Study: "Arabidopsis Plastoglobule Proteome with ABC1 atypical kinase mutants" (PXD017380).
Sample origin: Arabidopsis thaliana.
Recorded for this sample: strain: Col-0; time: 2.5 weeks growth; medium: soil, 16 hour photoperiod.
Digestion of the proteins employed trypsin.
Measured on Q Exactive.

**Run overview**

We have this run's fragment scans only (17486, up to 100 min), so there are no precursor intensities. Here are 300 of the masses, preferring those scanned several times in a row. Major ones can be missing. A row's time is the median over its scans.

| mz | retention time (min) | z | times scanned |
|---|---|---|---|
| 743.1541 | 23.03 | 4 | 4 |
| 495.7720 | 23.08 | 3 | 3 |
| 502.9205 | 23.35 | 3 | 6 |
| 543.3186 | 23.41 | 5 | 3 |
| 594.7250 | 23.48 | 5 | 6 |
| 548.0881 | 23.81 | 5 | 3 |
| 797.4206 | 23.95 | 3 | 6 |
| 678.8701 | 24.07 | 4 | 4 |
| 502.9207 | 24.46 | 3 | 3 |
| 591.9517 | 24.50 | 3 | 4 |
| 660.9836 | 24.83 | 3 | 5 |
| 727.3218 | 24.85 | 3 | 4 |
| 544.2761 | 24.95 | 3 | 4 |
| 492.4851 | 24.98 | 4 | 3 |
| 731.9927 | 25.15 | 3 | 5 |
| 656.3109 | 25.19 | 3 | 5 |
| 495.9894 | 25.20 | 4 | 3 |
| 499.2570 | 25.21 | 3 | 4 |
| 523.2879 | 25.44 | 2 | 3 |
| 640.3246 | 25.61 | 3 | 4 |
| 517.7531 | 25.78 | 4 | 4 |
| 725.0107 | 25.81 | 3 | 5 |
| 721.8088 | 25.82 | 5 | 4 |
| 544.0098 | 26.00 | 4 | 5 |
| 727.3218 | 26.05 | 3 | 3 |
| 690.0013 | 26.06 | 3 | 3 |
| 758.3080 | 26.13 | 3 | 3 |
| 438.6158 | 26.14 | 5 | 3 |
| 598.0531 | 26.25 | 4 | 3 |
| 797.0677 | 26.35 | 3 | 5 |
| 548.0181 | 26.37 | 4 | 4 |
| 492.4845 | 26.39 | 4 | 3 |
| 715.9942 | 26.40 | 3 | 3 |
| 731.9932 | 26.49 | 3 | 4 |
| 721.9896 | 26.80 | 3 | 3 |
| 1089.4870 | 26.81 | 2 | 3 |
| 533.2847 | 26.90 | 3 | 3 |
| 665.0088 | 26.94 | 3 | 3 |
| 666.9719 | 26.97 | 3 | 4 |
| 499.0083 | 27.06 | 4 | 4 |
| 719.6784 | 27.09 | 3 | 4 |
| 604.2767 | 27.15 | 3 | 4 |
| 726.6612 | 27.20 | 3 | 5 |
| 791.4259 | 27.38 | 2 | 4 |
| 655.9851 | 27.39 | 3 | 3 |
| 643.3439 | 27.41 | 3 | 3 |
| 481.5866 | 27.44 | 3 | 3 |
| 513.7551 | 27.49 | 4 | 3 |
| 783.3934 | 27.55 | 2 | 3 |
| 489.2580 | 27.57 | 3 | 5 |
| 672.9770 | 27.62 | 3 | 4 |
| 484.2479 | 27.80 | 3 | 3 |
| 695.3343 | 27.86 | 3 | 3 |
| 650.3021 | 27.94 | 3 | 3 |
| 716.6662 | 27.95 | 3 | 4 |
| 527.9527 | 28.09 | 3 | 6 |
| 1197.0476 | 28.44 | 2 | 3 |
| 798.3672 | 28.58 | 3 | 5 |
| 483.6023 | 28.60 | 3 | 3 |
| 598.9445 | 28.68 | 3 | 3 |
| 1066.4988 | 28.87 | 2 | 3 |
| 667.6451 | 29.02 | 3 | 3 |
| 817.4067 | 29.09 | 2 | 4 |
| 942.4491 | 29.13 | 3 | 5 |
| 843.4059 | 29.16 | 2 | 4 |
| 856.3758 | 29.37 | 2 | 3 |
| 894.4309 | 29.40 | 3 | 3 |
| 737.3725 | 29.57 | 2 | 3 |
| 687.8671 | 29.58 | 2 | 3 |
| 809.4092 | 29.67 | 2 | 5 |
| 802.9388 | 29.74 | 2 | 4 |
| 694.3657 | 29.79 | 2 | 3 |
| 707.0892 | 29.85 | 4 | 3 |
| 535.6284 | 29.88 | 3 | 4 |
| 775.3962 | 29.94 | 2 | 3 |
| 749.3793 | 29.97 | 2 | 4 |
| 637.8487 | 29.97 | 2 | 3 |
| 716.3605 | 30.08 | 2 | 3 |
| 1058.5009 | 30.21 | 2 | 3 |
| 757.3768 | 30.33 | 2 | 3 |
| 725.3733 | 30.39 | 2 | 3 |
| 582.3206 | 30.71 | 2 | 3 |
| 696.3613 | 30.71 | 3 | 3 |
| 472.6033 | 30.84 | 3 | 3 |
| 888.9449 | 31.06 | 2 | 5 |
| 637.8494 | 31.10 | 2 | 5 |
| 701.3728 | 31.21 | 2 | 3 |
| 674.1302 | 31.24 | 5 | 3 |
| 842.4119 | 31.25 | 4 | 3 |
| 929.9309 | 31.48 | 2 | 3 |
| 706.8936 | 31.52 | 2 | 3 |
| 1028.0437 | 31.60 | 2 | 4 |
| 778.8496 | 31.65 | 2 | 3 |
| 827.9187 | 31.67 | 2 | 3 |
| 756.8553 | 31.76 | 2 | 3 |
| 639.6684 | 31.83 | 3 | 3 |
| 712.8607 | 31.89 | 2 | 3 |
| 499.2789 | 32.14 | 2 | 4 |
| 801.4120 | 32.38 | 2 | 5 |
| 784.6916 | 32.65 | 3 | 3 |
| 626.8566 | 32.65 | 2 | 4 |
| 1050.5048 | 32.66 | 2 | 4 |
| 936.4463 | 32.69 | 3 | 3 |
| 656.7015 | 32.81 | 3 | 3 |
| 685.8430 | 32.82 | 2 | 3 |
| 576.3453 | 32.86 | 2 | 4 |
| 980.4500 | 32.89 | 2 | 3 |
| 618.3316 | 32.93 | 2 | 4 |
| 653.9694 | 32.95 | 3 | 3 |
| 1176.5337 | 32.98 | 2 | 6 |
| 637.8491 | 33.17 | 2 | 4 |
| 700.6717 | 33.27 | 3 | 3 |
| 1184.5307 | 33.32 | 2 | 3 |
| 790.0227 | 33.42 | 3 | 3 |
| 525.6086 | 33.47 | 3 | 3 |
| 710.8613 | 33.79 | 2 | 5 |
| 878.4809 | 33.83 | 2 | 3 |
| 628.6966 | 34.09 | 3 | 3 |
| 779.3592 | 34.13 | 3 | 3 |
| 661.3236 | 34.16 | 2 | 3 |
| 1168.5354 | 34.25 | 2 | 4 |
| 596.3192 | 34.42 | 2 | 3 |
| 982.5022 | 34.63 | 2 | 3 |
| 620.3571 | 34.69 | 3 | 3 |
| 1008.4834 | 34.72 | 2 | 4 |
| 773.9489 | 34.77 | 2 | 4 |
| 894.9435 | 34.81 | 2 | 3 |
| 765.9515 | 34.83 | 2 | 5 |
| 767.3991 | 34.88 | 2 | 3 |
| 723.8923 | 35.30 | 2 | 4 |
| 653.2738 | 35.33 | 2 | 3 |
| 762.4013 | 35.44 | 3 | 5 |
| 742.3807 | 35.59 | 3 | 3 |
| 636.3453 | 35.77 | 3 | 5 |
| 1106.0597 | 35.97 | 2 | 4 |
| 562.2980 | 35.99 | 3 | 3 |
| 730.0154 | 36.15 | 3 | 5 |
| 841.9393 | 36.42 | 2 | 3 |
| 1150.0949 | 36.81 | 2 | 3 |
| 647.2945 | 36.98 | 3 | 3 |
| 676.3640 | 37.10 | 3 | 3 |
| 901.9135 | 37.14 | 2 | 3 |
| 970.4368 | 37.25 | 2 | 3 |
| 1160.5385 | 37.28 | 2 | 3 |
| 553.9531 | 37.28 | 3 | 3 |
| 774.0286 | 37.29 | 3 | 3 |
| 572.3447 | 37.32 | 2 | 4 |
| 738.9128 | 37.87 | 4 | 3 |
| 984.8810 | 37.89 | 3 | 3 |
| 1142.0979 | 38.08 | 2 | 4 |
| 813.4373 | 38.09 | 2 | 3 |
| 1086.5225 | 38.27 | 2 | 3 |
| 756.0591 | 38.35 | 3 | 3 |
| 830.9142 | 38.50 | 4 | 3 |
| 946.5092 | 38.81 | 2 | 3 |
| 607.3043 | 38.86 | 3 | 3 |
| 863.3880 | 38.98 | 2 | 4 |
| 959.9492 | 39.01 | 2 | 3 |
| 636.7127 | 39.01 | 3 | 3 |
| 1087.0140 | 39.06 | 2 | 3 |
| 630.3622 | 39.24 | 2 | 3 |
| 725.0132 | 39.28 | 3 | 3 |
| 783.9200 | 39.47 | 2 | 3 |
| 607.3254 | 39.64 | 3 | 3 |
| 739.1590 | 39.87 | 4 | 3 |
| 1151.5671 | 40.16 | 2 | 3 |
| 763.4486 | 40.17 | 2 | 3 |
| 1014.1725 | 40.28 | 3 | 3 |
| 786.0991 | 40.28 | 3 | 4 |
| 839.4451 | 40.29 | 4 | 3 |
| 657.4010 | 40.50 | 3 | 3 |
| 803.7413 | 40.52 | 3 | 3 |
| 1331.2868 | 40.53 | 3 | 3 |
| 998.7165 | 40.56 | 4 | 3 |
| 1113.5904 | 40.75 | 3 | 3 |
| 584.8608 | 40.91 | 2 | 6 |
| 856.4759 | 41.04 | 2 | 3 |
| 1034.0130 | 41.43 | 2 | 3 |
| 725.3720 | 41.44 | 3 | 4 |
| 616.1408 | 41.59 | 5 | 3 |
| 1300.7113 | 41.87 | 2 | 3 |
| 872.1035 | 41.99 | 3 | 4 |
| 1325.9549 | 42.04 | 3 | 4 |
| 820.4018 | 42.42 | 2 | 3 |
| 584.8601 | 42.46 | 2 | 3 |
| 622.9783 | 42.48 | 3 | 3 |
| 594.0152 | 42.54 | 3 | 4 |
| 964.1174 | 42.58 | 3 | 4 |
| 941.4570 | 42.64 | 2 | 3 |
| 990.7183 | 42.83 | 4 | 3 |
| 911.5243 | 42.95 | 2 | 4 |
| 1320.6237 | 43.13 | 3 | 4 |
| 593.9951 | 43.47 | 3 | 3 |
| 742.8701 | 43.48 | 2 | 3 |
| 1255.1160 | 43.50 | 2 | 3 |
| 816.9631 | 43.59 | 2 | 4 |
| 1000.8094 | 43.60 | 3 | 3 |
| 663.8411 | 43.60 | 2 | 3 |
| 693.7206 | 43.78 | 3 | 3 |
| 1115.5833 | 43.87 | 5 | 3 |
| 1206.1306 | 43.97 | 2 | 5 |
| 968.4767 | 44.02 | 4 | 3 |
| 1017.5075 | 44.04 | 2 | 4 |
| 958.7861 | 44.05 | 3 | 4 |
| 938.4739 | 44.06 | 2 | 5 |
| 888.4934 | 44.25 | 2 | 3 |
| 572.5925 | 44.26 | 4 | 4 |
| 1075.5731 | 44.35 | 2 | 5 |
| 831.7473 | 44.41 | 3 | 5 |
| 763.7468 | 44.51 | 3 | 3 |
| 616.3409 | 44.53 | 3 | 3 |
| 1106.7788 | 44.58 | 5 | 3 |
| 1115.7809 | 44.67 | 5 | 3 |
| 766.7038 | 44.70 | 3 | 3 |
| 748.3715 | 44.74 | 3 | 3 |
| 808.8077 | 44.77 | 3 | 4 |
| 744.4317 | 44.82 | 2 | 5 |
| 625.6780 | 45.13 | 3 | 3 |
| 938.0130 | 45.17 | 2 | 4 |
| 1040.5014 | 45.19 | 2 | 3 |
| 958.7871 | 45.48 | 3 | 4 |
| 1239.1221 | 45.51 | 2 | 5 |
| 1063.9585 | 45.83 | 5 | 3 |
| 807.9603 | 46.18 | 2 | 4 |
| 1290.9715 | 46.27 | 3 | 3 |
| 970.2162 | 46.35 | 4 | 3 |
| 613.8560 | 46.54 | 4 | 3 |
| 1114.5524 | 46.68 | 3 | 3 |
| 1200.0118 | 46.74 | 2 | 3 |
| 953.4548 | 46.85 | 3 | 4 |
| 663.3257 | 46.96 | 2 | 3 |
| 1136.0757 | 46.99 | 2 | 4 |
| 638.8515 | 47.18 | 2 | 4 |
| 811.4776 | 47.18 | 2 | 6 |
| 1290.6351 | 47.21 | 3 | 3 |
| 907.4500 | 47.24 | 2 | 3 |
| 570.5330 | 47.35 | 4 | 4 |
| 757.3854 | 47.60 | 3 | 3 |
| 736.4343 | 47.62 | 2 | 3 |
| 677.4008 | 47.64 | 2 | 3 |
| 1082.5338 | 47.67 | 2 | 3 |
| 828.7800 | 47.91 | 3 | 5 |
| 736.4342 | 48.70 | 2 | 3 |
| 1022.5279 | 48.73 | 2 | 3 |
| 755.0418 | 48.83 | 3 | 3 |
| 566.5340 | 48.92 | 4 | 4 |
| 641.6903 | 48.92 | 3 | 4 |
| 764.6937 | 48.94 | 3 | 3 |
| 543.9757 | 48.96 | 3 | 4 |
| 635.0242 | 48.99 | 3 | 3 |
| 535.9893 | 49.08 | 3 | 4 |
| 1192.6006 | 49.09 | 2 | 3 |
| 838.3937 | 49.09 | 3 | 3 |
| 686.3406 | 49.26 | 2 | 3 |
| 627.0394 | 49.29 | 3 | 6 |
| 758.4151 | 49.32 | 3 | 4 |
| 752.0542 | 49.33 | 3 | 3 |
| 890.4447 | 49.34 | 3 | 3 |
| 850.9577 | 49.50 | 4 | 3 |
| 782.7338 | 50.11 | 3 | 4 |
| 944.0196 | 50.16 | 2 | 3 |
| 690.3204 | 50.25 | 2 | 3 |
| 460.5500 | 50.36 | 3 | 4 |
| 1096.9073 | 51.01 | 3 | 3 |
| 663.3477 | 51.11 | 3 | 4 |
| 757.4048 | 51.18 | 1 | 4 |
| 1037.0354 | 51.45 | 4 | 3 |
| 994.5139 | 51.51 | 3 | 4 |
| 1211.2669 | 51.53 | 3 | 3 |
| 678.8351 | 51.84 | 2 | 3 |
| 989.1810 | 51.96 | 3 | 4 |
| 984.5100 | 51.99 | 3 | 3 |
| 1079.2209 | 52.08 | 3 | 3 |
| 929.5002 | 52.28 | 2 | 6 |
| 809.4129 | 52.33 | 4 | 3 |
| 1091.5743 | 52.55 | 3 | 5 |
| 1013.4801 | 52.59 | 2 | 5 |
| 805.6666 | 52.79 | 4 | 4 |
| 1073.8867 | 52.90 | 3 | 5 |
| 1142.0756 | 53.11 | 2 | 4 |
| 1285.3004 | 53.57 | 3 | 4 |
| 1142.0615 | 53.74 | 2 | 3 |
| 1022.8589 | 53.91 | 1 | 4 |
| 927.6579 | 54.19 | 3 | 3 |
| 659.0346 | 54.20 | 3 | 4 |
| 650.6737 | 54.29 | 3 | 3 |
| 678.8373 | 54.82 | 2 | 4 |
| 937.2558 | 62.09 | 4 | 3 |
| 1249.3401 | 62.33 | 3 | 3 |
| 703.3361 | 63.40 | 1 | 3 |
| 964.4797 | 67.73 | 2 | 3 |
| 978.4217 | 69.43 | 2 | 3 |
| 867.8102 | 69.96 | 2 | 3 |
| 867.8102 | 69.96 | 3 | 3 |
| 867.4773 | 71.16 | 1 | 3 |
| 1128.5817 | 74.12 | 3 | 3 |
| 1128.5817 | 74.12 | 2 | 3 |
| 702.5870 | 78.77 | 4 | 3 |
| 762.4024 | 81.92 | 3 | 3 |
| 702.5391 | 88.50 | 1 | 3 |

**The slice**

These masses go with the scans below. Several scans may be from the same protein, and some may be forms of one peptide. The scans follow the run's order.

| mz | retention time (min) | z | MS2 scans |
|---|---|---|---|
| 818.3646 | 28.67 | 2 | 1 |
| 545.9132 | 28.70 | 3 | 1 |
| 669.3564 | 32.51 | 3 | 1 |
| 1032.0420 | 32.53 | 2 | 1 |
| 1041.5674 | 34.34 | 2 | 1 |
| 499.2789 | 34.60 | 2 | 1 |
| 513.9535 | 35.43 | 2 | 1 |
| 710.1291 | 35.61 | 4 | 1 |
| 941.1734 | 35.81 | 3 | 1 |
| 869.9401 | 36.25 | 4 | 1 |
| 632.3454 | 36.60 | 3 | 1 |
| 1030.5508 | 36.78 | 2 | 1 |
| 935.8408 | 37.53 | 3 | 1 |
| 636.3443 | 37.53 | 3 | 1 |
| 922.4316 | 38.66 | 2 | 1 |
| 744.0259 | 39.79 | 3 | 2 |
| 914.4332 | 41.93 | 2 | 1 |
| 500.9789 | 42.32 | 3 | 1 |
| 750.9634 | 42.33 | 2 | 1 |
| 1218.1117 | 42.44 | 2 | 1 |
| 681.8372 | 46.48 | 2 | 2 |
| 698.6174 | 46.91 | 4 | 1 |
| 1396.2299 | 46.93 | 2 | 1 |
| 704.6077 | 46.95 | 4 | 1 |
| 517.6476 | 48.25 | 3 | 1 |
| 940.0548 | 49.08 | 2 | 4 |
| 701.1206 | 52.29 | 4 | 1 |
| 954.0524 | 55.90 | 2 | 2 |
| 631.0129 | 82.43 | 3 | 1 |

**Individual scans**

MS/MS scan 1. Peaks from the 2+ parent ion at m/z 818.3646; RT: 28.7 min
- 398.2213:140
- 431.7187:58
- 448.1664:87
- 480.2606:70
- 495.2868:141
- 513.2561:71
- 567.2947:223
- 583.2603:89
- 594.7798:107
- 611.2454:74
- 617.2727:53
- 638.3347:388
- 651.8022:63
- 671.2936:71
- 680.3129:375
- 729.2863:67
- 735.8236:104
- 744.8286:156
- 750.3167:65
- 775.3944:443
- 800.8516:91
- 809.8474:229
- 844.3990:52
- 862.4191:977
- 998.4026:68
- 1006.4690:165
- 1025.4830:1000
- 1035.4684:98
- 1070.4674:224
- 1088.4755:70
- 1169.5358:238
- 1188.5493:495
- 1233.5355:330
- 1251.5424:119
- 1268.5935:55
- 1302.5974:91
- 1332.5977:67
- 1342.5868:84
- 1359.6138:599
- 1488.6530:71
Interpretation: FEGNYYSHASSFAR
Match confidence: very strong, 99%
Protein: Arginase 2, chloroplastic/mitochondrial (ARGAH2, Q9ZPF5)
Ion assignments: 431.7187: y(8)++, 480.2606: y(4), 513.2561: y(9)++, 567.2947: y(5), 594.7798: y(10)++, 611.2454: b(5), 638.3347: y(6), 651.8022: y(11)++, 671.2936: y(12)-H2O++, 680.3129: y(12)++, 735.8236: y(13)-H2O++, 744.8286: y(13)++, 775.3944: y(7), 809.8474: p-NH3++, 844.3990: y(8)-H2O, 862.4191: y(8), 998.4026: b(8), 1025.4830: y(9), 1188.5493: y(10), 1302.5974: y(11), 1342.5868: y(12)-NH3, 1359.6138: y(12), 1488.6530: y(13)

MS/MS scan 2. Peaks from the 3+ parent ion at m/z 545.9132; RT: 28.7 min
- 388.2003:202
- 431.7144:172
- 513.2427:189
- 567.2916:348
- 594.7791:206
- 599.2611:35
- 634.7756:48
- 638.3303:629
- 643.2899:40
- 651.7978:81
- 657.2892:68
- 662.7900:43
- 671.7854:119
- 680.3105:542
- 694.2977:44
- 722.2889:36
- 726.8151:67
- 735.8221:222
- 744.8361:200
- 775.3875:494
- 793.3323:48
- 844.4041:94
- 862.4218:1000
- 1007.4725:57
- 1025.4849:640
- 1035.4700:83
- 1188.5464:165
Same neutral mass as scan 1, in a different charge state and at about the same time. The peaks in common include that scan's y(8), y(8)++, y(9), y(10), y(10)++, y(11)++, y(12)++ and y(13)++.
Interpretation: FEGNYYSHASSFAR
Match confidence: very strong, 99%
Protein: Arginase 2, chloroplastic/mitochondrial (ARGAH2, Q9ZPF5)
Ion assignments: 388.2003: y(7)++, 431.7144: y(8)++, 513.2427: y(9)++, 567.2916: y(5), 594.7791: y(10)++, 638.3303: y(6), 643.2899: y(11)-NH3++, 651.7978: y(11)++, 680.3105: y(12)++, 735.8221: y(13)-H2O++, 744.8361: y(13)++, 775.3875: y(7), 844.4041: y(8)-H2O, 862.4218: y(8), 1007.4725: y(9)-H2O, 1025.4849: y(9), 1188.5464: y(10)

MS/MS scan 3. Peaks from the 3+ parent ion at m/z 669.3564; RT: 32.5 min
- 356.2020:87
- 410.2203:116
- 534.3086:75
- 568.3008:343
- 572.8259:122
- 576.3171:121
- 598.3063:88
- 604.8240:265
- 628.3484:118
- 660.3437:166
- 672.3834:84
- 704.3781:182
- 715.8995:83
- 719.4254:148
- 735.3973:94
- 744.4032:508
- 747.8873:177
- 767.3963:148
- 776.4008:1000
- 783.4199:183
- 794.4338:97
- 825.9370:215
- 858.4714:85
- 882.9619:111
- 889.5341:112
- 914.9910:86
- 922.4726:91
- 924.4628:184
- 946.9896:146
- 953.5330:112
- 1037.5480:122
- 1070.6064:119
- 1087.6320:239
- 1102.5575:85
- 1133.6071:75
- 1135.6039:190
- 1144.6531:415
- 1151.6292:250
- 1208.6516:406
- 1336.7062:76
Interpretation: LGANVGSAQGPTGLGKYLM[Oxidation]R
Match confidence: very strong, 99%
Protein: Photosystem II CP43 reaction center protein (psbC, P56778)
Ion assignments: 534.3086: y(4)-CH4SO, 572.8259: y(11)-CH4SO++, 576.3171: y(10)++, 598.3063: y(4), 604.8240: y(11)++, 660.3437: y(12)-NH3++, 704.3781: y(13)++, 719.4254: y(6)-CH4SO, 744.4032: y(15)-CH4SO++, 747.8873: y(14)++, 767.3963: y(15)-H2O++, 776.4008: y(15)++, 783.4199: y(6), 825.9370: y(16)++, 882.9619: y(17)++, 889.5341: y(8)-CH4SO, 914.9910: y(19)-CH4SO++, 946.9896: y(19)++, 953.5330: y(8), 1037.5480: y(9)-NH3, 1087.6320: y(10)-CH4SO, 1133.6071: y(10)-H2O, 1144.6531: y(11)-CH4SO, 1151.6292: y(10), 1208.6516: y(11), 1336.7062: y(12)

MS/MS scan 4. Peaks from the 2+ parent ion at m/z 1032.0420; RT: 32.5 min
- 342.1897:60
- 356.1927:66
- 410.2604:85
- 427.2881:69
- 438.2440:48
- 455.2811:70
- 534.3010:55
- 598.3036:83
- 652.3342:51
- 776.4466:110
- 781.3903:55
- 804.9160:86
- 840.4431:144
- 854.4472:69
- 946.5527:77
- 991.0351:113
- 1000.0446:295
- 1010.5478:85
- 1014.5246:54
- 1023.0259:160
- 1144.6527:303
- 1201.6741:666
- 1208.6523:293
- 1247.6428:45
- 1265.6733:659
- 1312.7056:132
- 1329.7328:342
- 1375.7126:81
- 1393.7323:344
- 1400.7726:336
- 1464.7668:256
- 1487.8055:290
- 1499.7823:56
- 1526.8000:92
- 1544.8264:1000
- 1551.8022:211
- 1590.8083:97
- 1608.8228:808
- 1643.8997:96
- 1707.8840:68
Compared with scan 3, this peptide measures about 57.02 Da heavier. Recurring here: that scan's y(4). Shifted by that mass: that scan's y(6) to 840.4431, y(8) to 1010.5478, y(10) to 1208.6523, y(11) to 1265.6733, y(12) to 1393.7323.
Interpretation: LGANVGSAQGPTGLGK[Carbamidomethyl]YLM[Oxidation]R
Match confidence: moderate, 75%
Could also be: none of these (very weak, 25%)
Protein: Photosystem II CP43 reaction center protein (psbC, P56778), if the peptide is right
Ion assignments: 356.1927: b(4), 598.3036: y(4), 776.4466: y(6)-CH4SO, 781.3903: b(9)-NH3, 804.9160: y(15)++, 840.4431: y(6), 854.4472: y(16)++, 946.5527: y(8)-CH4SO, 1000.0446: p-CH4SO++, 1010.5478: y(8), 1144.6527: y(10)-CH4SO, 1201.6741: y(11)-CH4SO, 1208.6523: y(10), 1265.6733: y(11), 1329.7328: y(12)-CH4SO, 1375.7126: y(12)-H2O, 1393.7323: y(12), 1400.7726: y(13)-CH4SO, 1464.7668: y(13), 1487.8055: y(14)-CH4SO, 1544.8264: y(15)-CH4SO, 1551.8022: y(14), 1590.8083: y(15)-H2O, 1608.8228: y(15), 1643.8997: y(16)-CH4SO, 1707.8840: y(16)

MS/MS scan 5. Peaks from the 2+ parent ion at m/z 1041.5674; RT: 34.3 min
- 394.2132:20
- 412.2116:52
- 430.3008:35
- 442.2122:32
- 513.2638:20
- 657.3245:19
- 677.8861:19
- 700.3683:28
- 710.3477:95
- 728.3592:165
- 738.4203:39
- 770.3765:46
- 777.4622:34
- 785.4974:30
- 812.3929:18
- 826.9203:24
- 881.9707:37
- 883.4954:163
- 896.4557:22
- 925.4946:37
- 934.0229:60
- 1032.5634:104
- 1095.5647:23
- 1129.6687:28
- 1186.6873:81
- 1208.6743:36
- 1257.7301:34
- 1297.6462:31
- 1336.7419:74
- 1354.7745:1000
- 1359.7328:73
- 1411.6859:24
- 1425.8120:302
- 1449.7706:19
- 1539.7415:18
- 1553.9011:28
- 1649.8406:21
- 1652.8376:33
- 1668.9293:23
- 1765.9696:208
Interpretation: SQTPDKAPAGGSSINQLLGIK
Match confidence: very strong, 99%
Protein: Chlorophyll synthase, chloroplastic (CHLG, Q38833)
Ion assignments: 430.3008: y(4), 657.3245: b(6), 677.8861: y(14)++, 700.3683: a(7), 710.3477: b(7)-H2O, 728.3592: b(7), 770.3765: b(16)++, 777.4622: y(16)++, 785.4974: y(7), 826.9203: b(17)++, 883.4954: y(18)++, 896.4557: b(9), 925.4946: y(19)-NH3++, 934.0229: y(19)++, 1032.5634: p-H2O++, 1129.6687: y(11), 1186.6873: y(12), 1257.7301: y(13), 1297.6462: b(14), 1336.7419: y(14)-H2O, 1354.7745: y(14), 1411.6859: b(15), 1425.8120: y(15), 1539.7415: b(16), 1553.9011: y(16), 1652.8376: b(17), 1668.9293: y(17), 1765.9696: y(18)

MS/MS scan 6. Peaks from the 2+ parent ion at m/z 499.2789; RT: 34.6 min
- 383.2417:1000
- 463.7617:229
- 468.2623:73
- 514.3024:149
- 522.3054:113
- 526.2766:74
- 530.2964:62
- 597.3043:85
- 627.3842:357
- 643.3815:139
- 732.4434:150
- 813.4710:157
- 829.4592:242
Interpretation: APWLEP[Oxidation]LR
Match confidence: weak, 40%
Could also be: APW[Oxidation]LEPLR (very weak, 25%); none of these (very weak, 35%)
Localization is not certain.
Protein: Photosystem II CP43 reaction center protein (psbC, P56778), if the peptide is right
Ion assignments, taking the likeliest candidate: 383.2417: y(3)-H2O, 463.7617: y(7)++, 468.2623: b(4), 530.2964: y(4), 597.3043: b(5), 643.3815: y(5), 829.4592: y(6)

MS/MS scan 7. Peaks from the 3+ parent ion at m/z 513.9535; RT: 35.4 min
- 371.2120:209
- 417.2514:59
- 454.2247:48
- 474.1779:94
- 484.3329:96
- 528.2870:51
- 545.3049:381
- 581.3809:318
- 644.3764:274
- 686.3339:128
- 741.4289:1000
Interpretation: VLSDVGDIPVQEIR
Match confidence: moderate, 80%
Could also be: VLTDVGDVPVQEIR (very weak, 5%)
Different peptides fit this precursor.
Protein: Arginase 2, chloroplastic/mitochondrial (ARGAH2, Q9ZPF5), if the peptide is right
Ion assignments, taking the likeliest candidate: 371.2120: y(6)++, 417.2514: y(3), 528.2870: y(4)-NH3, 545.3049: y(4), 644.3764: y(5), 686.3339: b(7), 741.4289: y(6)

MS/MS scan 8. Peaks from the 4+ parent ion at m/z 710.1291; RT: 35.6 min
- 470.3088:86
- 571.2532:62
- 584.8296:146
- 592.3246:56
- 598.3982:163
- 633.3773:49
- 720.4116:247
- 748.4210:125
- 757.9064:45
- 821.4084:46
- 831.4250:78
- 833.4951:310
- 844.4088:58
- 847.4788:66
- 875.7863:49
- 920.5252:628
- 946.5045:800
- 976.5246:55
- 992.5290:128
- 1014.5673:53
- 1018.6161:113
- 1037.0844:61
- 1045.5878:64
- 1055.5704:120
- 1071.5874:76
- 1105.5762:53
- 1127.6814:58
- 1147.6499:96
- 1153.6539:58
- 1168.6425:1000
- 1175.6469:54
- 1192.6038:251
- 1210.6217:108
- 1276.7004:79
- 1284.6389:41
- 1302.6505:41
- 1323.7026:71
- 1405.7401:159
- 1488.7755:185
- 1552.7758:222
Interpretation: LVM[Oxidation]EEEPLRPLVIGGDH[Oxidation]SISYPVVR
Match confidence: very weak, 25%
Could also be: LVM[Oxidation]EEEPLRPLVLGGDH[Oxidation]SISYPVVR (very weak, 10%); none of these (moderate, 65%)
Leucine and isoleucine cannot be told apart here.
Protein: Arginase 2, chloroplastic/mitochondrial (ARGAH2, Q9ZPF5) (or a close relative), if the peptide is right
Ion assignments, taking the likeliest candidate: 470.3088: y(4), 633.3773: y(5), 720.4116: y(6), 757.9064: y(14)++, 833.4951: y(7), 875.7863: y(23)+++, 920.5252: y(8), 946.5045: p+++, 1037.0844: y(19)-H2O++, 1055.5704: y(9)-H2O, 1192.6038: b(10)-H2O, 1210.6217: b(10), 1284.6389: y(12)-H2O, 1302.6505: y(12), 1323.7026: b(11), 1405.7401: b(12)-NH3

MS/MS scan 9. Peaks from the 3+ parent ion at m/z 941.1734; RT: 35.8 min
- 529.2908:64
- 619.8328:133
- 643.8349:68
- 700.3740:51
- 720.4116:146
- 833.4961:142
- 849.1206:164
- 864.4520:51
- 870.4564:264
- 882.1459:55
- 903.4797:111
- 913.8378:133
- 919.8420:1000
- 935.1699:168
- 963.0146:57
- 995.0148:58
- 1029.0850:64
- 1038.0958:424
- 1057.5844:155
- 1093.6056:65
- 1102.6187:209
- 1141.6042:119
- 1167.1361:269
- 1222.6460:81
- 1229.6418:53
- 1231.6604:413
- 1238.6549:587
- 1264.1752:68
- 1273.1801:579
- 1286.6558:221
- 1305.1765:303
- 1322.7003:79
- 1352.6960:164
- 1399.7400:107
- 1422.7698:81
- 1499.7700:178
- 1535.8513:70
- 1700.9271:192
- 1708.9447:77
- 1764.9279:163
Interpretation: LVM[Oxidation]EEEPLRPLVIGGDHSISYPVVR
Match confidence: moderate, 80%
Could also be: LVM[Oxidation]EEEPLRPLVLGGDHSISYPVVR (very weak, 15%)
Leucine and isoleucine cannot be told apart here.
Protein: Arginase 2, chloroplastic/mitochondrial (ARGAH2, Q9ZPF5) (or a close relative)
Ion assignments, taking the likeliest candidate: 529.2908: y(9)++, 643.8349: y(12)++, 700.3740: y(13)++, 720.4116: y(6), 833.4961: y(7), 870.4564: y(23)+++, 903.4797: y(24)+++, 919.8420: p-CH4SO+++, 935.1699: p-H2O+++, 995.0148: b(18)++, 1029.0850: y(19)-H2O++, 1038.0958: y(19)++, 1057.5844: y(9), 1093.6056: y(20)-H2O++, 1102.6187: y(20)++, 1167.1361: y(21)++, 1222.6460: y(22)-H2O++, 1229.6418: y(11), 1231.6604: y(22)++, 1273.1801: y(23)-CH4SO++, 1286.6558: y(12), 1305.1765: y(23)++, 1399.7400: y(13), 1422.7698: b(12), 1535.8513: b(13), 1700.9271: b(16)-CH4SO, 1708.9447: y(16), 1764.9279: b(16)
Likely interfering peptide: GPIIFNPPQSAADVAQVR (2+, m/z 940.51): 1141.6042: y(11), 1238.6549: y(12), 1352.6960: y(13), 1499.7700: y(14)

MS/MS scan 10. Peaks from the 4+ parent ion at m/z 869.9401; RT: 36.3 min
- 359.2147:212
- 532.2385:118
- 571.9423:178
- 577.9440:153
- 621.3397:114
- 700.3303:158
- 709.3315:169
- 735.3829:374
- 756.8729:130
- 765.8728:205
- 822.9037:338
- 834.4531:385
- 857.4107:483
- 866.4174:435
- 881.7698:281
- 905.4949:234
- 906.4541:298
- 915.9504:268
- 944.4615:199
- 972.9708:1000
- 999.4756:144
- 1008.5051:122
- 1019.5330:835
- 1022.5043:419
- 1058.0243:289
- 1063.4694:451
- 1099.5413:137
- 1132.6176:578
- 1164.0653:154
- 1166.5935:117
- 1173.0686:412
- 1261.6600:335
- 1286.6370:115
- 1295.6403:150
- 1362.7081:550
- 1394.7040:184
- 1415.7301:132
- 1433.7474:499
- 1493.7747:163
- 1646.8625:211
Interpretation: RSAEYM[Oxidation]THAPLGSLNSVGGVATEINAVNYVSPR
Match confidence: very strong, 99%
Protein: Photosystem II CP43 reaction center protein (psbC, P56778)
Ion assignments: 532.2385: b(9)++, 577.9440: b(16)+++, 621.3397: y(5), 700.3303: b(13)-H2O++, 709.3315: b(13)++, 735.3829: y(6), 756.8729: b(14)-H2O++, 765.8728: b(14)++, 822.9037: b(15)++, 834.4531: y(7), 857.4107: b(16)-H2O++, 866.4174: b(16)++, 881.7698: b(26)+++, 905.4949: y(8), 915.9504: b(17)++, 944.4615: b(18)++, 972.9708: b(19)++, 999.4756: b(9)-CH4SO, 1019.5330: y(9), 1022.5043: b(20)++, 1058.0243: b(21)++, 1063.4694: b(9), 1099.5413: b(22)-H2O++, 1132.6176: y(10), 1164.0653: b(23)-H2O++, 1173.0686: b(23)++, 1261.6600: y(11), 1286.6370: b(25)++, 1362.7081: y(12), 1415.7301: y(13)-H2O, 1433.7474: y(13), 1646.8625: y(16)

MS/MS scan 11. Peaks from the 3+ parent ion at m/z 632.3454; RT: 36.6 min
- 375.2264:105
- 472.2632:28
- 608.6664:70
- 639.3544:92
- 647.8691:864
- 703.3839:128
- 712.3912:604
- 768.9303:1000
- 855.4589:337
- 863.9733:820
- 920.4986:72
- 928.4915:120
Interpretation: APW[Trp->Kynurenin]LEPLRGPNGLDLSR
Match confidence: weak, 40%
Could also be: none of these (weak, 60%)
Protein: Photosystem II CP43 reaction center protein (psbC, P56778), if the peptide is right
Ion assignments: 472.2632: b(4), 608.6664: y(16)+++, 639.3544: y(12)-NH3++, 647.8691: y(12)++, 703.3839: b(13)++, 712.3912: y(13)++, 768.9303: y(14)++, 855.4589: y(15)-NH3++, 863.9733: y(15)++, 928.4915: y(9)

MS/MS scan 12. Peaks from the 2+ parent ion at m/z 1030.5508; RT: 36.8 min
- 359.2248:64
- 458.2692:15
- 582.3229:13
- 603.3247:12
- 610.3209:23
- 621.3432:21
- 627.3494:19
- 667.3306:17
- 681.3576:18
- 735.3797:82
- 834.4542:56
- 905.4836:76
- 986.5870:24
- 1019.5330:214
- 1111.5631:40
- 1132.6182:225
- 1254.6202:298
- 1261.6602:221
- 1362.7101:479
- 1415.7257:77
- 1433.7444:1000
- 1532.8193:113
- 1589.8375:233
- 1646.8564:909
Relative to scan 10, the neutral mass is about 1416.64 Da lighter. Recurring here: that scan's y(7), y(8), y(9), y(10), y(11), y(12), y(13) and y(16).
Interpretation: LNSVGGVATEINAVNYVSPR
Match confidence: very strong, 99%
Protein: Photosystem II CP43 reaction center protein (psbC, P56778)
Ion assignments: 603.3247: y(5)-H2O, 610.3209: b(7)-NH3, 621.3432: y(5), 627.3494: b(7), 681.3576: b(8)-NH3, 735.3797: y(6), 834.4542: y(7), 905.4836: y(8), 1019.5330: y(9), 1132.6182: y(10), 1261.6602: y(11), 1362.7101: y(12), 1415.7257: y(13)-H2O, 1433.7444: y(13), 1532.8193: y(14), 1589.8375: y(15), 1646.8564: y(16)

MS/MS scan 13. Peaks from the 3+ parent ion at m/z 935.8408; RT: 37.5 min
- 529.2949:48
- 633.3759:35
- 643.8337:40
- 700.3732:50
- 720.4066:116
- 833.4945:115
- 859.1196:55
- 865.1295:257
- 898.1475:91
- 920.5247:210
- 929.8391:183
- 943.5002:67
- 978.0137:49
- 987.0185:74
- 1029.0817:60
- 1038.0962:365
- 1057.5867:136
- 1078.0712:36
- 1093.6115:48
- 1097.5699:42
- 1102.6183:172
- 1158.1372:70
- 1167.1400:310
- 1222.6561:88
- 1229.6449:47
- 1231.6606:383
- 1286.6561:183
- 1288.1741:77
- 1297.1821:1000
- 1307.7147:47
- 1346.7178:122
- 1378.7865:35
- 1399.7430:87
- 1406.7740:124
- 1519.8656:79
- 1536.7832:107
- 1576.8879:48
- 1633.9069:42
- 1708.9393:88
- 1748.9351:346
Interpretation: LVMEEEPLRPLVIGGDHSISYPVVR
Match confidence: moderate, 80%
Could also be: LVMEEEPLRPLVLGGDHSISYPVVR (very weak, 15%)
Leucine and isoleucine cannot be told apart here.
Protein: Arginase 2, chloroplastic/mitochondrial (ARGAH2, Q9ZPF5) (or a close relative)
Ion assignments, taking the likeliest candidate: 529.2949: y(9)++, 633.3759: y(5), 643.8337: y(12)++, 700.3732: y(13)++, 720.4066: y(6), 833.4945: y(7), 865.1295: y(23)+++, 898.1475: y(24)+++, 920.5247: y(8), 929.8391: p-H2O+++, 943.5002: b(17)++, 978.0137: b(18)-H2O++, 987.0185: b(18)++, 1029.0817: y(19)-H2O++, 1038.0962: y(19)++, 1057.5867: y(9), 1078.0712: b(20)-H2O++, 1093.6115: y(20)-H2O++, 1097.5699: b(9), 1102.6183: y(20)++, 1158.1372: y(21)-H2O++, 1167.1400: y(21)++, 1222.6561: y(22)-H2O++, 1229.6449: y(11), 1231.6606: y(22)++, 1286.6561: y(12), 1288.1741: y(23)-H2O++, 1297.1821: y(23)++, 1307.7147: b(11), 1346.7178: y(24)++, 1378.7865: a(12), 1399.7430: y(13), 1406.7740: b(12), 1519.8656: b(13), 1576.8879: b(14), 1633.9069: b(15), 1708.9393: y(16), 1748.9351: b(16)

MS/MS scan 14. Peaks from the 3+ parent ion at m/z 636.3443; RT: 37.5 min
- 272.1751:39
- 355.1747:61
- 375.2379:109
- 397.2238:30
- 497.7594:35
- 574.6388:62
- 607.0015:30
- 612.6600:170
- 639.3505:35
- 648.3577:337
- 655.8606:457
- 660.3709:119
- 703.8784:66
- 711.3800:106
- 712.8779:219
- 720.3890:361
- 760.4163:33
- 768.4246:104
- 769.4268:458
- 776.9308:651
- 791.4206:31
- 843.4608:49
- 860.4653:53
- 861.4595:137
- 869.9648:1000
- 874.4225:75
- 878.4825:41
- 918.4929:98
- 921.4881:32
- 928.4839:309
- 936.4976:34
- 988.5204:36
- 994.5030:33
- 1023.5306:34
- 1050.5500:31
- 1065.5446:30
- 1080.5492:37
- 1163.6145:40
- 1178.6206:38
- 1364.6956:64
Interpretation: APWLEP[Oxidation]LRGPNGLDLSR
Match confidence: moderate, 70%
Could also be: none of these (very weak, 30%)
Protein: Photosystem II CP43 reaction center protein (psbC, P56778), if the peptide is right
Ion assignments: 355.1747: b(3), 375.2379: y(3), 397.2238: int(PWL), 612.6600: y(16)+++, 655.8606: y(12)++, 660.3709: y(6), 711.3800: y(13)-H2O++, 720.3890: y(13)++, 768.4246: y(14)-NH3++, 776.9308: y(14)++, 861.4595: y(15)-NH3++, 869.9648: y(15)++, 918.4929: y(16)++, 928.4839: y(9)

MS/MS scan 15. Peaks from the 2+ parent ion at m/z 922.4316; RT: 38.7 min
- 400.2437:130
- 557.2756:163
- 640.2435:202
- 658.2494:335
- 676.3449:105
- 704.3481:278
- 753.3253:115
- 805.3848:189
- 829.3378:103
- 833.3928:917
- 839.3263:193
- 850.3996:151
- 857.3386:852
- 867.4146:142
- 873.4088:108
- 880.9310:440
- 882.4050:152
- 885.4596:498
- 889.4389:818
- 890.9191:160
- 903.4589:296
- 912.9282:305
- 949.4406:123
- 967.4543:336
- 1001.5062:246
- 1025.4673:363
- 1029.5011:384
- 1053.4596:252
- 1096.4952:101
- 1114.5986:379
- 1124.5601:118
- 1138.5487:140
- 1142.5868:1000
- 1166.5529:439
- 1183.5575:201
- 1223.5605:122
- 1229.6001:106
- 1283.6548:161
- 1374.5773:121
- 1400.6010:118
Interpretation: GIDRDFEPVLSM[Oxidation]TPLN, carrying an aluminium ion in place of three protons (+23.958 Da) at an undetermined site
Match confidence: weak, 40%
Could also be: none of these (weak, 60%)
Protein: Photosystem II CP43 reaction center protein (psbC, P56778), if the peptide is right
Ion assignments: 557.2756: b(5), 676.3449: a(6), 704.3481: b(6), 839.3263: b(7)-H2O, 857.3386: b(7), 1025.4673: a(9), 1053.4596: b(9), 1138.5487: a(10), 1166.5529: b(10), 1400.6010: b(12)

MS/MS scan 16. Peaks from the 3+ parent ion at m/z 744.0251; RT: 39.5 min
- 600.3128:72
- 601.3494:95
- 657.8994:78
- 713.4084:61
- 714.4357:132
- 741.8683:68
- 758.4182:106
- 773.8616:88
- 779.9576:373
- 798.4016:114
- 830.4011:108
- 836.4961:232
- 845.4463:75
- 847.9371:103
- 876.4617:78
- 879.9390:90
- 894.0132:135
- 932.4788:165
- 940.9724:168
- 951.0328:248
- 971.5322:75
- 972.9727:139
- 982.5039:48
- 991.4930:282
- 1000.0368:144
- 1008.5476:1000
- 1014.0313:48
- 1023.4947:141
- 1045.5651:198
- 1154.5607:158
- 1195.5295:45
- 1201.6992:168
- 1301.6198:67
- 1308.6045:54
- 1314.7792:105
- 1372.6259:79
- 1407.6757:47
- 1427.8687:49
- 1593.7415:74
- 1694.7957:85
Interpretation: SPTGEVIFGGETMRFW[Dioxidation]DLR
Match confidence: very weak, 20%
Could also be: SPTGEVIFGGETM[Dioxidation]RFWDLR (very weak, 15%); none of these (moderate, 65%)
Localization is not certain.
Protein: Photosystem II CP43 reaction center protein (psbC, P56778), if the peptide is right
Ion assignments, taking the likeliest candidate: 773.8616: y(12)++, 830.4011: y(13)++, 879.9390: y(14)++, 972.9727: y(16)++, 1023.4947: y(17)++

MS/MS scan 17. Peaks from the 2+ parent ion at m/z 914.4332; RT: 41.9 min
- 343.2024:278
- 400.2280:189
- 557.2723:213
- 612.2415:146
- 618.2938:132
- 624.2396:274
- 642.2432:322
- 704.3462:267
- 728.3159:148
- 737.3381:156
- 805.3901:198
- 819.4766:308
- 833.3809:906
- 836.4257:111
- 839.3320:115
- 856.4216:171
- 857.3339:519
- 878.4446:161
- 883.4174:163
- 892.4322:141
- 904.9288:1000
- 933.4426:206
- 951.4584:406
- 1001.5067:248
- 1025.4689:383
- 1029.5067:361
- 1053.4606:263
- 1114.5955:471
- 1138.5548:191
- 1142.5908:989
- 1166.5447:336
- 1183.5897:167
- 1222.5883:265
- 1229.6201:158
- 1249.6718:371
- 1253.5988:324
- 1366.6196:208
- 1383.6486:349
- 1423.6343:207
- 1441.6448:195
Interpretation: GIDRDFEPVLSMTPLN with an aluminium ion in place of three protons (+23.958 Da); the site is not settled
Match confidence: weak, 40%
Could also be: none of these (weak, 60%)
Protein: Photosystem II CP43 reaction center protein (psbC, P56778), if the peptide is right
Ion assignments: 343.2024: y(3), 557.2723: b(5), 618.2938: b(11)-H2O++, 704.3462: b(6), 839.3320: b(7)-H2O, 857.3339: b(7), 1025.4689: a(9), 1053.4606: b(9), 1138.5548: a(10), 1166.5447: b(10), 1253.5988: b(11), 1366.6196: b(12)-H2O

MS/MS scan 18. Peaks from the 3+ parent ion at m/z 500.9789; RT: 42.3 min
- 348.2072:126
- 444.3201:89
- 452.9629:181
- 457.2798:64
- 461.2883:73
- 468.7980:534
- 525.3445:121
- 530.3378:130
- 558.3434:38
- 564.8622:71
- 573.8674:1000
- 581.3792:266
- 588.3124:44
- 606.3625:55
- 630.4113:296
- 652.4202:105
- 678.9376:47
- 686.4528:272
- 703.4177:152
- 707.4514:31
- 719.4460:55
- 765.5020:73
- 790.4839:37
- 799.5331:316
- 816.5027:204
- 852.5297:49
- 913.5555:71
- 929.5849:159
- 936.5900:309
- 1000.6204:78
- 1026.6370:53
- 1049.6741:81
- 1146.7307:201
Interpretation: SGPLPLHLLEILAK
Match confidence: very strong, 99%
Protein: sn-2 acyl-lipid omega-3 desaturase (ferredoxin), chloroplastic (FAD7, P46310)
Ion assignments: 348.2072: int(PLH), 444.3201: y(4), 452.9629: y(12)+++, 461.2883: int(LPLH), 468.7980: y(8)++, 525.3445: y(9)++, 558.3434: int(PLPLH), 564.8622: y(10)-H2O++, 573.8674: y(10)++, 630.4113: y(11)++, 678.9376: y(12)++, 686.4528: y(6), 703.4177: int(PLHLLE), 707.4514: y(13)++, 799.5331: y(7), 936.5900: y(8), 1049.6741: y(9), 1146.7307: y(10)

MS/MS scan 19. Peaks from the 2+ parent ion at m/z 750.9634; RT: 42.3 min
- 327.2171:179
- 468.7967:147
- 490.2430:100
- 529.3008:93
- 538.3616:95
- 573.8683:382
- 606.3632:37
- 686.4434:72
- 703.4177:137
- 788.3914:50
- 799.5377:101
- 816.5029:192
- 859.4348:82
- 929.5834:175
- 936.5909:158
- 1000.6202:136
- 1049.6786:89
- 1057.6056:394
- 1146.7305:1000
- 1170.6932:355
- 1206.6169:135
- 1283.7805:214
Same neutral mass as scan 18, in a different charge state and at about the same time. Shared peaks include that scan's y(6), y(7), y(8), y(8)++, y(9), y(10) and y(10)++.
Interpretation: SGPLPLHLLEILAK
Match confidence: very strong, 99%
Protein: sn-2 acyl-lipid omega-3 desaturase (ferredoxin), chloroplastic (FAD7, P46310)
Ion assignments: 468.7967: y(8)++, 529.3008: b(10)++, 573.8683: y(10)++, 686.4434: y(6), 703.4177: int(PLHLLE), 799.5377: y(7), 936.5909: y(8), 1049.6786: y(9), 1057.6056: b(10), 1146.7305: y(10), 1170.6932: b(11), 1283.7805: b(12)

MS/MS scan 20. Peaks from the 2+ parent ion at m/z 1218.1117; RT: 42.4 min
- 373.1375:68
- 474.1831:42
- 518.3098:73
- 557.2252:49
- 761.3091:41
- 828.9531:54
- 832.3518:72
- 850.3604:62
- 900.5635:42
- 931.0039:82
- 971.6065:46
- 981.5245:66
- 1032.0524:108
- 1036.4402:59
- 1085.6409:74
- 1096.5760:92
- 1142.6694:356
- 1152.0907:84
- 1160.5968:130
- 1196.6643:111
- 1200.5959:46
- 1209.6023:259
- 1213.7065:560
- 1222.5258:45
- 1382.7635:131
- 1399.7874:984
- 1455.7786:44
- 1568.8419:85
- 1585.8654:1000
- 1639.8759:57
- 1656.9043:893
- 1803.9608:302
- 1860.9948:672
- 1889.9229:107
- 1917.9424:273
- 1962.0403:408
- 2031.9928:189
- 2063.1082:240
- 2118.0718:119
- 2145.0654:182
Interpretation: DQETTGFAWWAGNARLINLSGK
Match confidence: very strong, 99%
Protein: Photosystem II CP43 reaction center protein (psbC, P56778)
Ion assignments: 373.1375: b(3), 474.1831: b(4), 557.2252: b(5)-H2O, 761.3091: b(7)-H2O, 828.9531: y(15)++, 832.3518: b(8)-H2O, 850.3604: b(8), 900.5635: y(8), 931.0039: y(17)++, 971.6065: y(9), 981.5245: y(18)++, 1032.0524: y(19)++, 1036.4402: b(9), 1085.6409: y(10), 1096.5760: y(20)++, 1142.6694: y(11), 1152.0907: y(21)-NH3++, 1160.5968: y(21)++, 1196.6643: y(12)-NH3, 1209.6023: p-NH3++, 1213.7065: y(12), 1222.5258: b(10), 1382.7635: y(13)-NH3, 1399.7874: y(13), 1568.8419: y(14)-NH3, 1585.8654: y(14), 1639.8759: y(15)-NH3, 1656.9043: y(15), 1803.9608: y(16), 1860.9948: y(17), 1917.9424: b(17), 1962.0403: y(18), 2031.9928: b(18), 2063.1082: y(19), 2145.0654: b(19)

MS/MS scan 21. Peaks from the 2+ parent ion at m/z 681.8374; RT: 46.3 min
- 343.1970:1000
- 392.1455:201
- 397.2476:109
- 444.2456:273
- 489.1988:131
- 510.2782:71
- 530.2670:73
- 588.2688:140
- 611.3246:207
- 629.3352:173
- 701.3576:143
Interpretation: DFEPVLSMTPLN
Match confidence: very strong, 99%
Protein: Photosystem II CP43 reaction center protein (psbC, P56778)
Ion assignments: 343.1970: y(3), 392.1455: b(3), 397.2476: int(PVLS), 444.2456: y(4), 489.1988: b(4), 588.2688: b(5), 629.3352: int(PVLSMT), 701.3576: b(6)

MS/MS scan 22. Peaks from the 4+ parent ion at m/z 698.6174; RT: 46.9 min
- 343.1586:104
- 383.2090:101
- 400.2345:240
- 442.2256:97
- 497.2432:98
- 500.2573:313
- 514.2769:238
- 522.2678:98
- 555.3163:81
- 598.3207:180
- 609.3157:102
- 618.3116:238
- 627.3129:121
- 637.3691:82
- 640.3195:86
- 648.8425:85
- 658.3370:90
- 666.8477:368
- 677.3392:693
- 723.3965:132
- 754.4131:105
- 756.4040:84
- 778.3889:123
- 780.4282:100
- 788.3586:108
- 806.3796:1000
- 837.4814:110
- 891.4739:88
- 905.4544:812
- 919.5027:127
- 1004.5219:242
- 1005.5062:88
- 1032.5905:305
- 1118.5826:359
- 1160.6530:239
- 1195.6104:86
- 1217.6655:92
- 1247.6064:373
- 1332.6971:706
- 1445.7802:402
Interpretation: DVLNILHNLQGDLVGADVVEYNPQR
Match confidence: very strong, 99%
Protein: Arginase 2, chloroplastic/mitochondrial (ARGAH2, Q9ZPF5)
Ion assignments: 383.2090: y(3)-NH3, 400.2345: y(3), 442.2256: b(4), 497.2432: y(4)-NH3, 514.2769: y(4), 555.3163: b(5), 658.3370: b(12)-NH3++, 666.8477: b(12)++, 677.3392: y(5), 723.3965: b(13)++, 806.3796: y(6), 905.4544: y(7), 919.5027: b(8), 1004.5219: y(8), 1032.5905: b(9), 1160.6530: b(10), 1217.6655: b(11), 1247.6064: y(11), 1332.6971: b(12), 1445.7802: b(13)

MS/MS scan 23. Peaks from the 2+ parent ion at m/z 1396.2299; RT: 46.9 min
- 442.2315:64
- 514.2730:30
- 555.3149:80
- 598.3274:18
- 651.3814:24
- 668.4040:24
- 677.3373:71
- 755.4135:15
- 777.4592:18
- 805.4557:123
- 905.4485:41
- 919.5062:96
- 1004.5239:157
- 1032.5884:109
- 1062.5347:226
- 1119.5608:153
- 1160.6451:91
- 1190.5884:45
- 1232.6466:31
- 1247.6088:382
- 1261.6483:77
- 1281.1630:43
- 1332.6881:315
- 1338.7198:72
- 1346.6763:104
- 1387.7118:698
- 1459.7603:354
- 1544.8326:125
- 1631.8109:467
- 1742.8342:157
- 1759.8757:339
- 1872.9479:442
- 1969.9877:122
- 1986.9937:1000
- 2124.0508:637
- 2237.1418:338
The same neutral mass as scan 22, at another charge and at about the same time. Recurring here: scan 22's b(9), b(10), b(12), y(4), y(5), y(7), y(8) and y(11).
Interpretation: DVLNILHNLQGDLVGADVVEYNPQR
Match confidence: very strong, 99%
Protein: Arginase 2, chloroplastic/mitochondrial (ARGAH2, Q9ZPF5)
Ion assignments: 442.2315: b(4), 514.2730: y(4), 555.3149: b(5), 651.3814: b(6)-NH3, 668.4040: b(6), 677.3373: y(5), 805.4557: b(7), 905.4485: y(7), 919.5062: b(8), 1004.5239: y(8), 1032.5884: b(9), 1062.5347: y(19)++, 1119.5608: y(9), 1160.6451: b(10), 1190.5884: y(10), 1232.6466: y(22)++, 1247.6088: y(11), 1332.6881: b(12), 1338.7198: y(24)++, 1346.6763: y(12), 1387.7118: p-NH3++, 1459.7603: y(13), 1544.8326: b(14), 1631.8109: y(15), 1742.8342: y(16)-NH3, 1759.8757: y(16), 1872.9479: y(17), 1969.9877: y(18)-NH3, 1986.9937: y(18), 2124.0508: y(19), 2237.1418: y(20)

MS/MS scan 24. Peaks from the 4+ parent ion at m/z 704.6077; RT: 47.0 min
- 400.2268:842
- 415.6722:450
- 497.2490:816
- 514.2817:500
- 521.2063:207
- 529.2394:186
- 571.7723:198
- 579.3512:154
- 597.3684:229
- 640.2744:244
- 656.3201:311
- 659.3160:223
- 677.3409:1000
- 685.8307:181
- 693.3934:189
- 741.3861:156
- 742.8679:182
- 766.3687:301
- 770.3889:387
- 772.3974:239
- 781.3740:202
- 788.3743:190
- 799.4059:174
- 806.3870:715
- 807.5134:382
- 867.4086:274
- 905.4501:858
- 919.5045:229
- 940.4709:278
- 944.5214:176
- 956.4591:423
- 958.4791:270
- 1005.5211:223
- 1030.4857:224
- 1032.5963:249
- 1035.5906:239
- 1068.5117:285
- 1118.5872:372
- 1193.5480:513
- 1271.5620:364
Interpretation: no confident match

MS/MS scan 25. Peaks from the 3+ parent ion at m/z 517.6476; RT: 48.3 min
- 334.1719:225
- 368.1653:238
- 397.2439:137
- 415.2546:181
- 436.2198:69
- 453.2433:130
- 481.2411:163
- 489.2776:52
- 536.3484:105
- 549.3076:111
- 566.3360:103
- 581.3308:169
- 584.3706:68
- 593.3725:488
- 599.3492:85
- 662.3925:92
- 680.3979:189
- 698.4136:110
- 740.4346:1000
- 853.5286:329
Interpretation: LTLSPSVIFGYLLK
Match confidence: strong, 90%
Protein: Photosystem II CP43 reaction center protein (psbC, P56778)
Ion assignments: 368.1653: int(FGY), 397.2439: b(4)-H2O, 415.2546: b(4), 536.3484: y(4), 581.3308: b(6)-H2O, 593.3725: y(5), 599.3492: b(6), 680.3979: b(7)-H2O, 698.4136: b(7), 740.4346: y(6), 853.5286: y(7)

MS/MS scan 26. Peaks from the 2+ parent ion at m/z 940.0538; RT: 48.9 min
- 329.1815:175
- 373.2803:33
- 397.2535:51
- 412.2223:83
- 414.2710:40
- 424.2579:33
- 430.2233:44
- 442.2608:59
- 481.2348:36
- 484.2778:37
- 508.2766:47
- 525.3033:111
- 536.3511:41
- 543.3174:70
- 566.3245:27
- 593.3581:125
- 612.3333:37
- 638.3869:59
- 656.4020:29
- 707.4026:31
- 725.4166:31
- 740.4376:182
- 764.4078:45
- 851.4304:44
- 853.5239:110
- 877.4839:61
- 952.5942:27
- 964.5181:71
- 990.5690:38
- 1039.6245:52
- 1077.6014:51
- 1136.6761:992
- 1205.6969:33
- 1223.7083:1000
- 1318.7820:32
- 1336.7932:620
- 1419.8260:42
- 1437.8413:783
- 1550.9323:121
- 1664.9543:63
Compared with scan 25, the neutral mass is about 328.17 Da heavier. Recurring here: scan 25's y(4), y(5), y(6) and y(7).
Interpretation: ITNLTLSPSVIFGYLLK
Match confidence: very strong, 99%
Protein: Photosystem II CP43 reaction center protein (psbC, P56778)
Ion assignments: 329.1815: b(3), 373.2803: y(3), 414.2710: a(4), 424.2579: b(4)-H2O, 442.2608: b(4), 525.3033: b(5)-H2O, 536.3511: y(4), 543.3174: b(5), 593.3581: y(5), 638.3869: b(6)-H2O, 656.4020: b(6), 725.4166: b(7)-H2O, 740.4376: y(6), 853.5239: y(7), 952.5942: y(8), 1039.6245: y(9), 1136.6761: y(10), 1205.6969: y(11)-H2O, 1223.7083: y(11), 1318.7820: y(12)-H2O, 1336.7932: y(12), 1419.8260: y(13)-H2O, 1437.8413: y(13), 1550.9323: y(14), 1664.9543: y(15)

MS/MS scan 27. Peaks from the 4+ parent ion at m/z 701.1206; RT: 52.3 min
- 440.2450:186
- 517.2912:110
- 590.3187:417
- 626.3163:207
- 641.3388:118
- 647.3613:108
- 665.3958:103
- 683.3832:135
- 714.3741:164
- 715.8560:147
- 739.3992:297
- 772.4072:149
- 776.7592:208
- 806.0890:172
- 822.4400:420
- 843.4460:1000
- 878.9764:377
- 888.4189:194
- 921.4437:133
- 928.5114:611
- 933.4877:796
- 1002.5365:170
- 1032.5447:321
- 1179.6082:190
Interpretation: SWLSTSHFVLGFFLFVGHLWHAGR
Match confidence: strong, 90%
Protein: Photosystem II CP43 reaction center protein (psbC, P56778)
Ion assignments: 440.2450: y(4), 590.3187: y(10)++, 626.3163: y(5), 739.3992: y(6), 776.7592: y(20)+++, 822.4400: y(14)++, 843.4460: y(22)+++, 878.9764: y(15)++, 928.5114: y(16)++, 933.4877: y(8), 1032.5447: y(9), 1179.6082: y(10)

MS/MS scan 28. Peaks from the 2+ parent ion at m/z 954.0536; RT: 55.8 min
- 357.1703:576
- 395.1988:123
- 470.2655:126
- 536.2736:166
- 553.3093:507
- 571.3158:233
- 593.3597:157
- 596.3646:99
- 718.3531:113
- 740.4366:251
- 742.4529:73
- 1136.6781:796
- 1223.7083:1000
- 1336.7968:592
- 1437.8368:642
Interpretation: [Formyl]-ITNLTLSPSVIFGYLLK
Match confidence: very weak, 30%
Could also be: IT[Formyl]NLTLSPSVIFGYLLK (very weak, 10%); none of these (weak, 60%)
Localization is not certain.
Protein: Photosystem II CP43 reaction center protein (psbC, P56778), if the peptide is right
Ion assignments, taking the likeliest candidate: 470.2655: b(4), 571.3158: b(5), 593.3597: y(5), 740.4366: y(6), 1136.6781: y(10), 1223.7083: y(11), 1336.7968: y(12), 1437.8368: y(13)

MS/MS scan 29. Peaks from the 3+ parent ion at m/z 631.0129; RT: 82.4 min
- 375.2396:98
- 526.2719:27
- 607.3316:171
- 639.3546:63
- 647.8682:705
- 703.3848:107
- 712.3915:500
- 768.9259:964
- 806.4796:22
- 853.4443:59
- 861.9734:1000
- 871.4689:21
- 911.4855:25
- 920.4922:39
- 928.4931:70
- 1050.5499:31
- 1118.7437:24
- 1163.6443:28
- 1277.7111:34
Interpretation: APWLEPLRGPNGLDLSR
Match confidence: strong, 90%
Protein: Photosystem II CP43 reaction center protein (psbC, P56778)
Ion assignments: 375.2396: y(3), 526.2719: int(PWLE), 607.3316: b(11)-H2O++, 639.3546: y(12)-NH3++, 647.8682: y(12)++, 703.3848: y(13)-H2O++, 712.3915: y(13)++, 768.9259: y(14)++, 861.9734: y(15)++, 871.4689: y(8), 928.4931: y(9), 1277.7111: y(12)-NH3

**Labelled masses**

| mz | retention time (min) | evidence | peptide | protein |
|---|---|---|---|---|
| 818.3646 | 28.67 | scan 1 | FEGNYYSHASSFAR | ARGAH2 |
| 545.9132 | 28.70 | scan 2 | FEGNYYSHASSFAR | ARGAH2 |
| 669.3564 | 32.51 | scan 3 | LGANVGSAQGPTGLGKYLM[Oxidation]R | psbC |
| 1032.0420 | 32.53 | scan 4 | LGANVGSAQGPTGLGK[Carbamidomethyl]YLM[Oxidation]R (uncertain) | psbC, if the peptide is right |
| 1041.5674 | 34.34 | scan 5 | SQTPDKAPAGGSSINQLLGIK | CHLG |
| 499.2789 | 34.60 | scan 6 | APWLEP[Oxidation]LR (only a guess) | psbC, if the peptide is right |
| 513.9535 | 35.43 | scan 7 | VLSDVGDIPVQEIR (uncertain) | ARGAH2, if the peptide is right |
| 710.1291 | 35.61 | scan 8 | LVM[Oxidation]EEEPLRPLVIGGDH[Oxidation]SISYPVVR (only a guess) | ARGAH2 (or a close relative), if the peptide is right |
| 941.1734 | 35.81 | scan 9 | LVM[Oxidation]EEEPLRPLVIGGDHSISYPVVR (I or L uncertain) | ARGAH2 (or a close relative) |
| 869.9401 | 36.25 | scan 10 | RSAEYM[Oxidation]THAPLGSLNSVGGVATEINAVNYVSPR | psbC |
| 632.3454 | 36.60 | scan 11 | APW[Trp->Kynurenin]LEPLRGPNGLDLSR (only a guess) | psbC, if the peptide is right |
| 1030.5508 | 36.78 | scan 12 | LNSVGGVATEINAVNYVSPR | psbC |
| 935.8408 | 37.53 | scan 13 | LVMEEEPLRPLVIGGDHSISYPVVR (I or L uncertain) | ARGAH2 (or a close relative) |
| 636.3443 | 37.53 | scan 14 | APWLEP[Oxidation]LRGPNGLDLSR (uncertain) | psbC, if the peptide is right |
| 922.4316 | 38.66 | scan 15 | GIDRDFEPVLSM[Oxidation]TPLN with an aluminium ion in place of three protons (+23.958 Da); the site is not settled (only a guess) | psbC, if the peptide is right |
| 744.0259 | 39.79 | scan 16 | SPTGEVIFGGETMRFW[Dioxidation]DLR (only a guess) | psbC, if the peptide is right |
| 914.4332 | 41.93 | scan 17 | GIDRDFEPVLSMTPLN and an aluminium ion in place of three protons (+23.958 Da), position not fixed by the fragments (only a guess) | psbC, if the peptide is right |
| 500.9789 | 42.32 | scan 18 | SGPLPLHLLEILAK | FAD7 |
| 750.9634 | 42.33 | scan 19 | SGPLPLHLLEILAK | FAD7 |
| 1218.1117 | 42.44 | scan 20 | DQETTGFAWWAGNARLINLSGK | psbC |
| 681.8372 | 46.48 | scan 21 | DFEPVLSMTPLN | psbC |
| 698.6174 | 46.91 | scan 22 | DVLNILHNLQGDLVGADVVEYNPQR | ARGAH2 |
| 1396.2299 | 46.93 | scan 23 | DVLNILHNLQGDLVGADVVEYNPQR | ARGAH2 |
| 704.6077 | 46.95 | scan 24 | unlabelled | - |
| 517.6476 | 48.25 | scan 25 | LTLSPSVIFGYLLK | psbC |
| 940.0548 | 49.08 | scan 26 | ITNLTLSPSVIFGYLLK | psbC |
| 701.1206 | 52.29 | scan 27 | SWLSTSHFVLGFFLFVGHLWHAGR | psbC |
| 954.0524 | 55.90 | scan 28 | [Formyl]-ITNLTLSPSVIFGYLLK (only a guess) | psbC, if the peptide is right |
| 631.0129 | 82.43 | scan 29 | APWLEPLRGPNGLDLSR | psbC |

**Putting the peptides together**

- Scans 1, 2, 9, 13, 22 and 23: 3 peptides of Arginase 2, chloroplastic/mitochondrial (ARGAH2, Q9ZPF5). These scans cover residues 147-171, 196-209 and 296-320 of its 344 residues. 1 of the peptides could also come from a close relative. Scans 7 and 8 may belong here too.
- Scans 3, 10, 12, 20, 21, 25, 26, 27 and 29: 9 peptides of Photosystem II CP43 reaction center protein (psbC, P56778). These scans cover residues 27-48, 199-215, 324-343, 363-379, 391-447 and 462-473 of its 473 residues. Scans 4, 6, 11, 14, 15, 16, 17 and 28 may belong here too.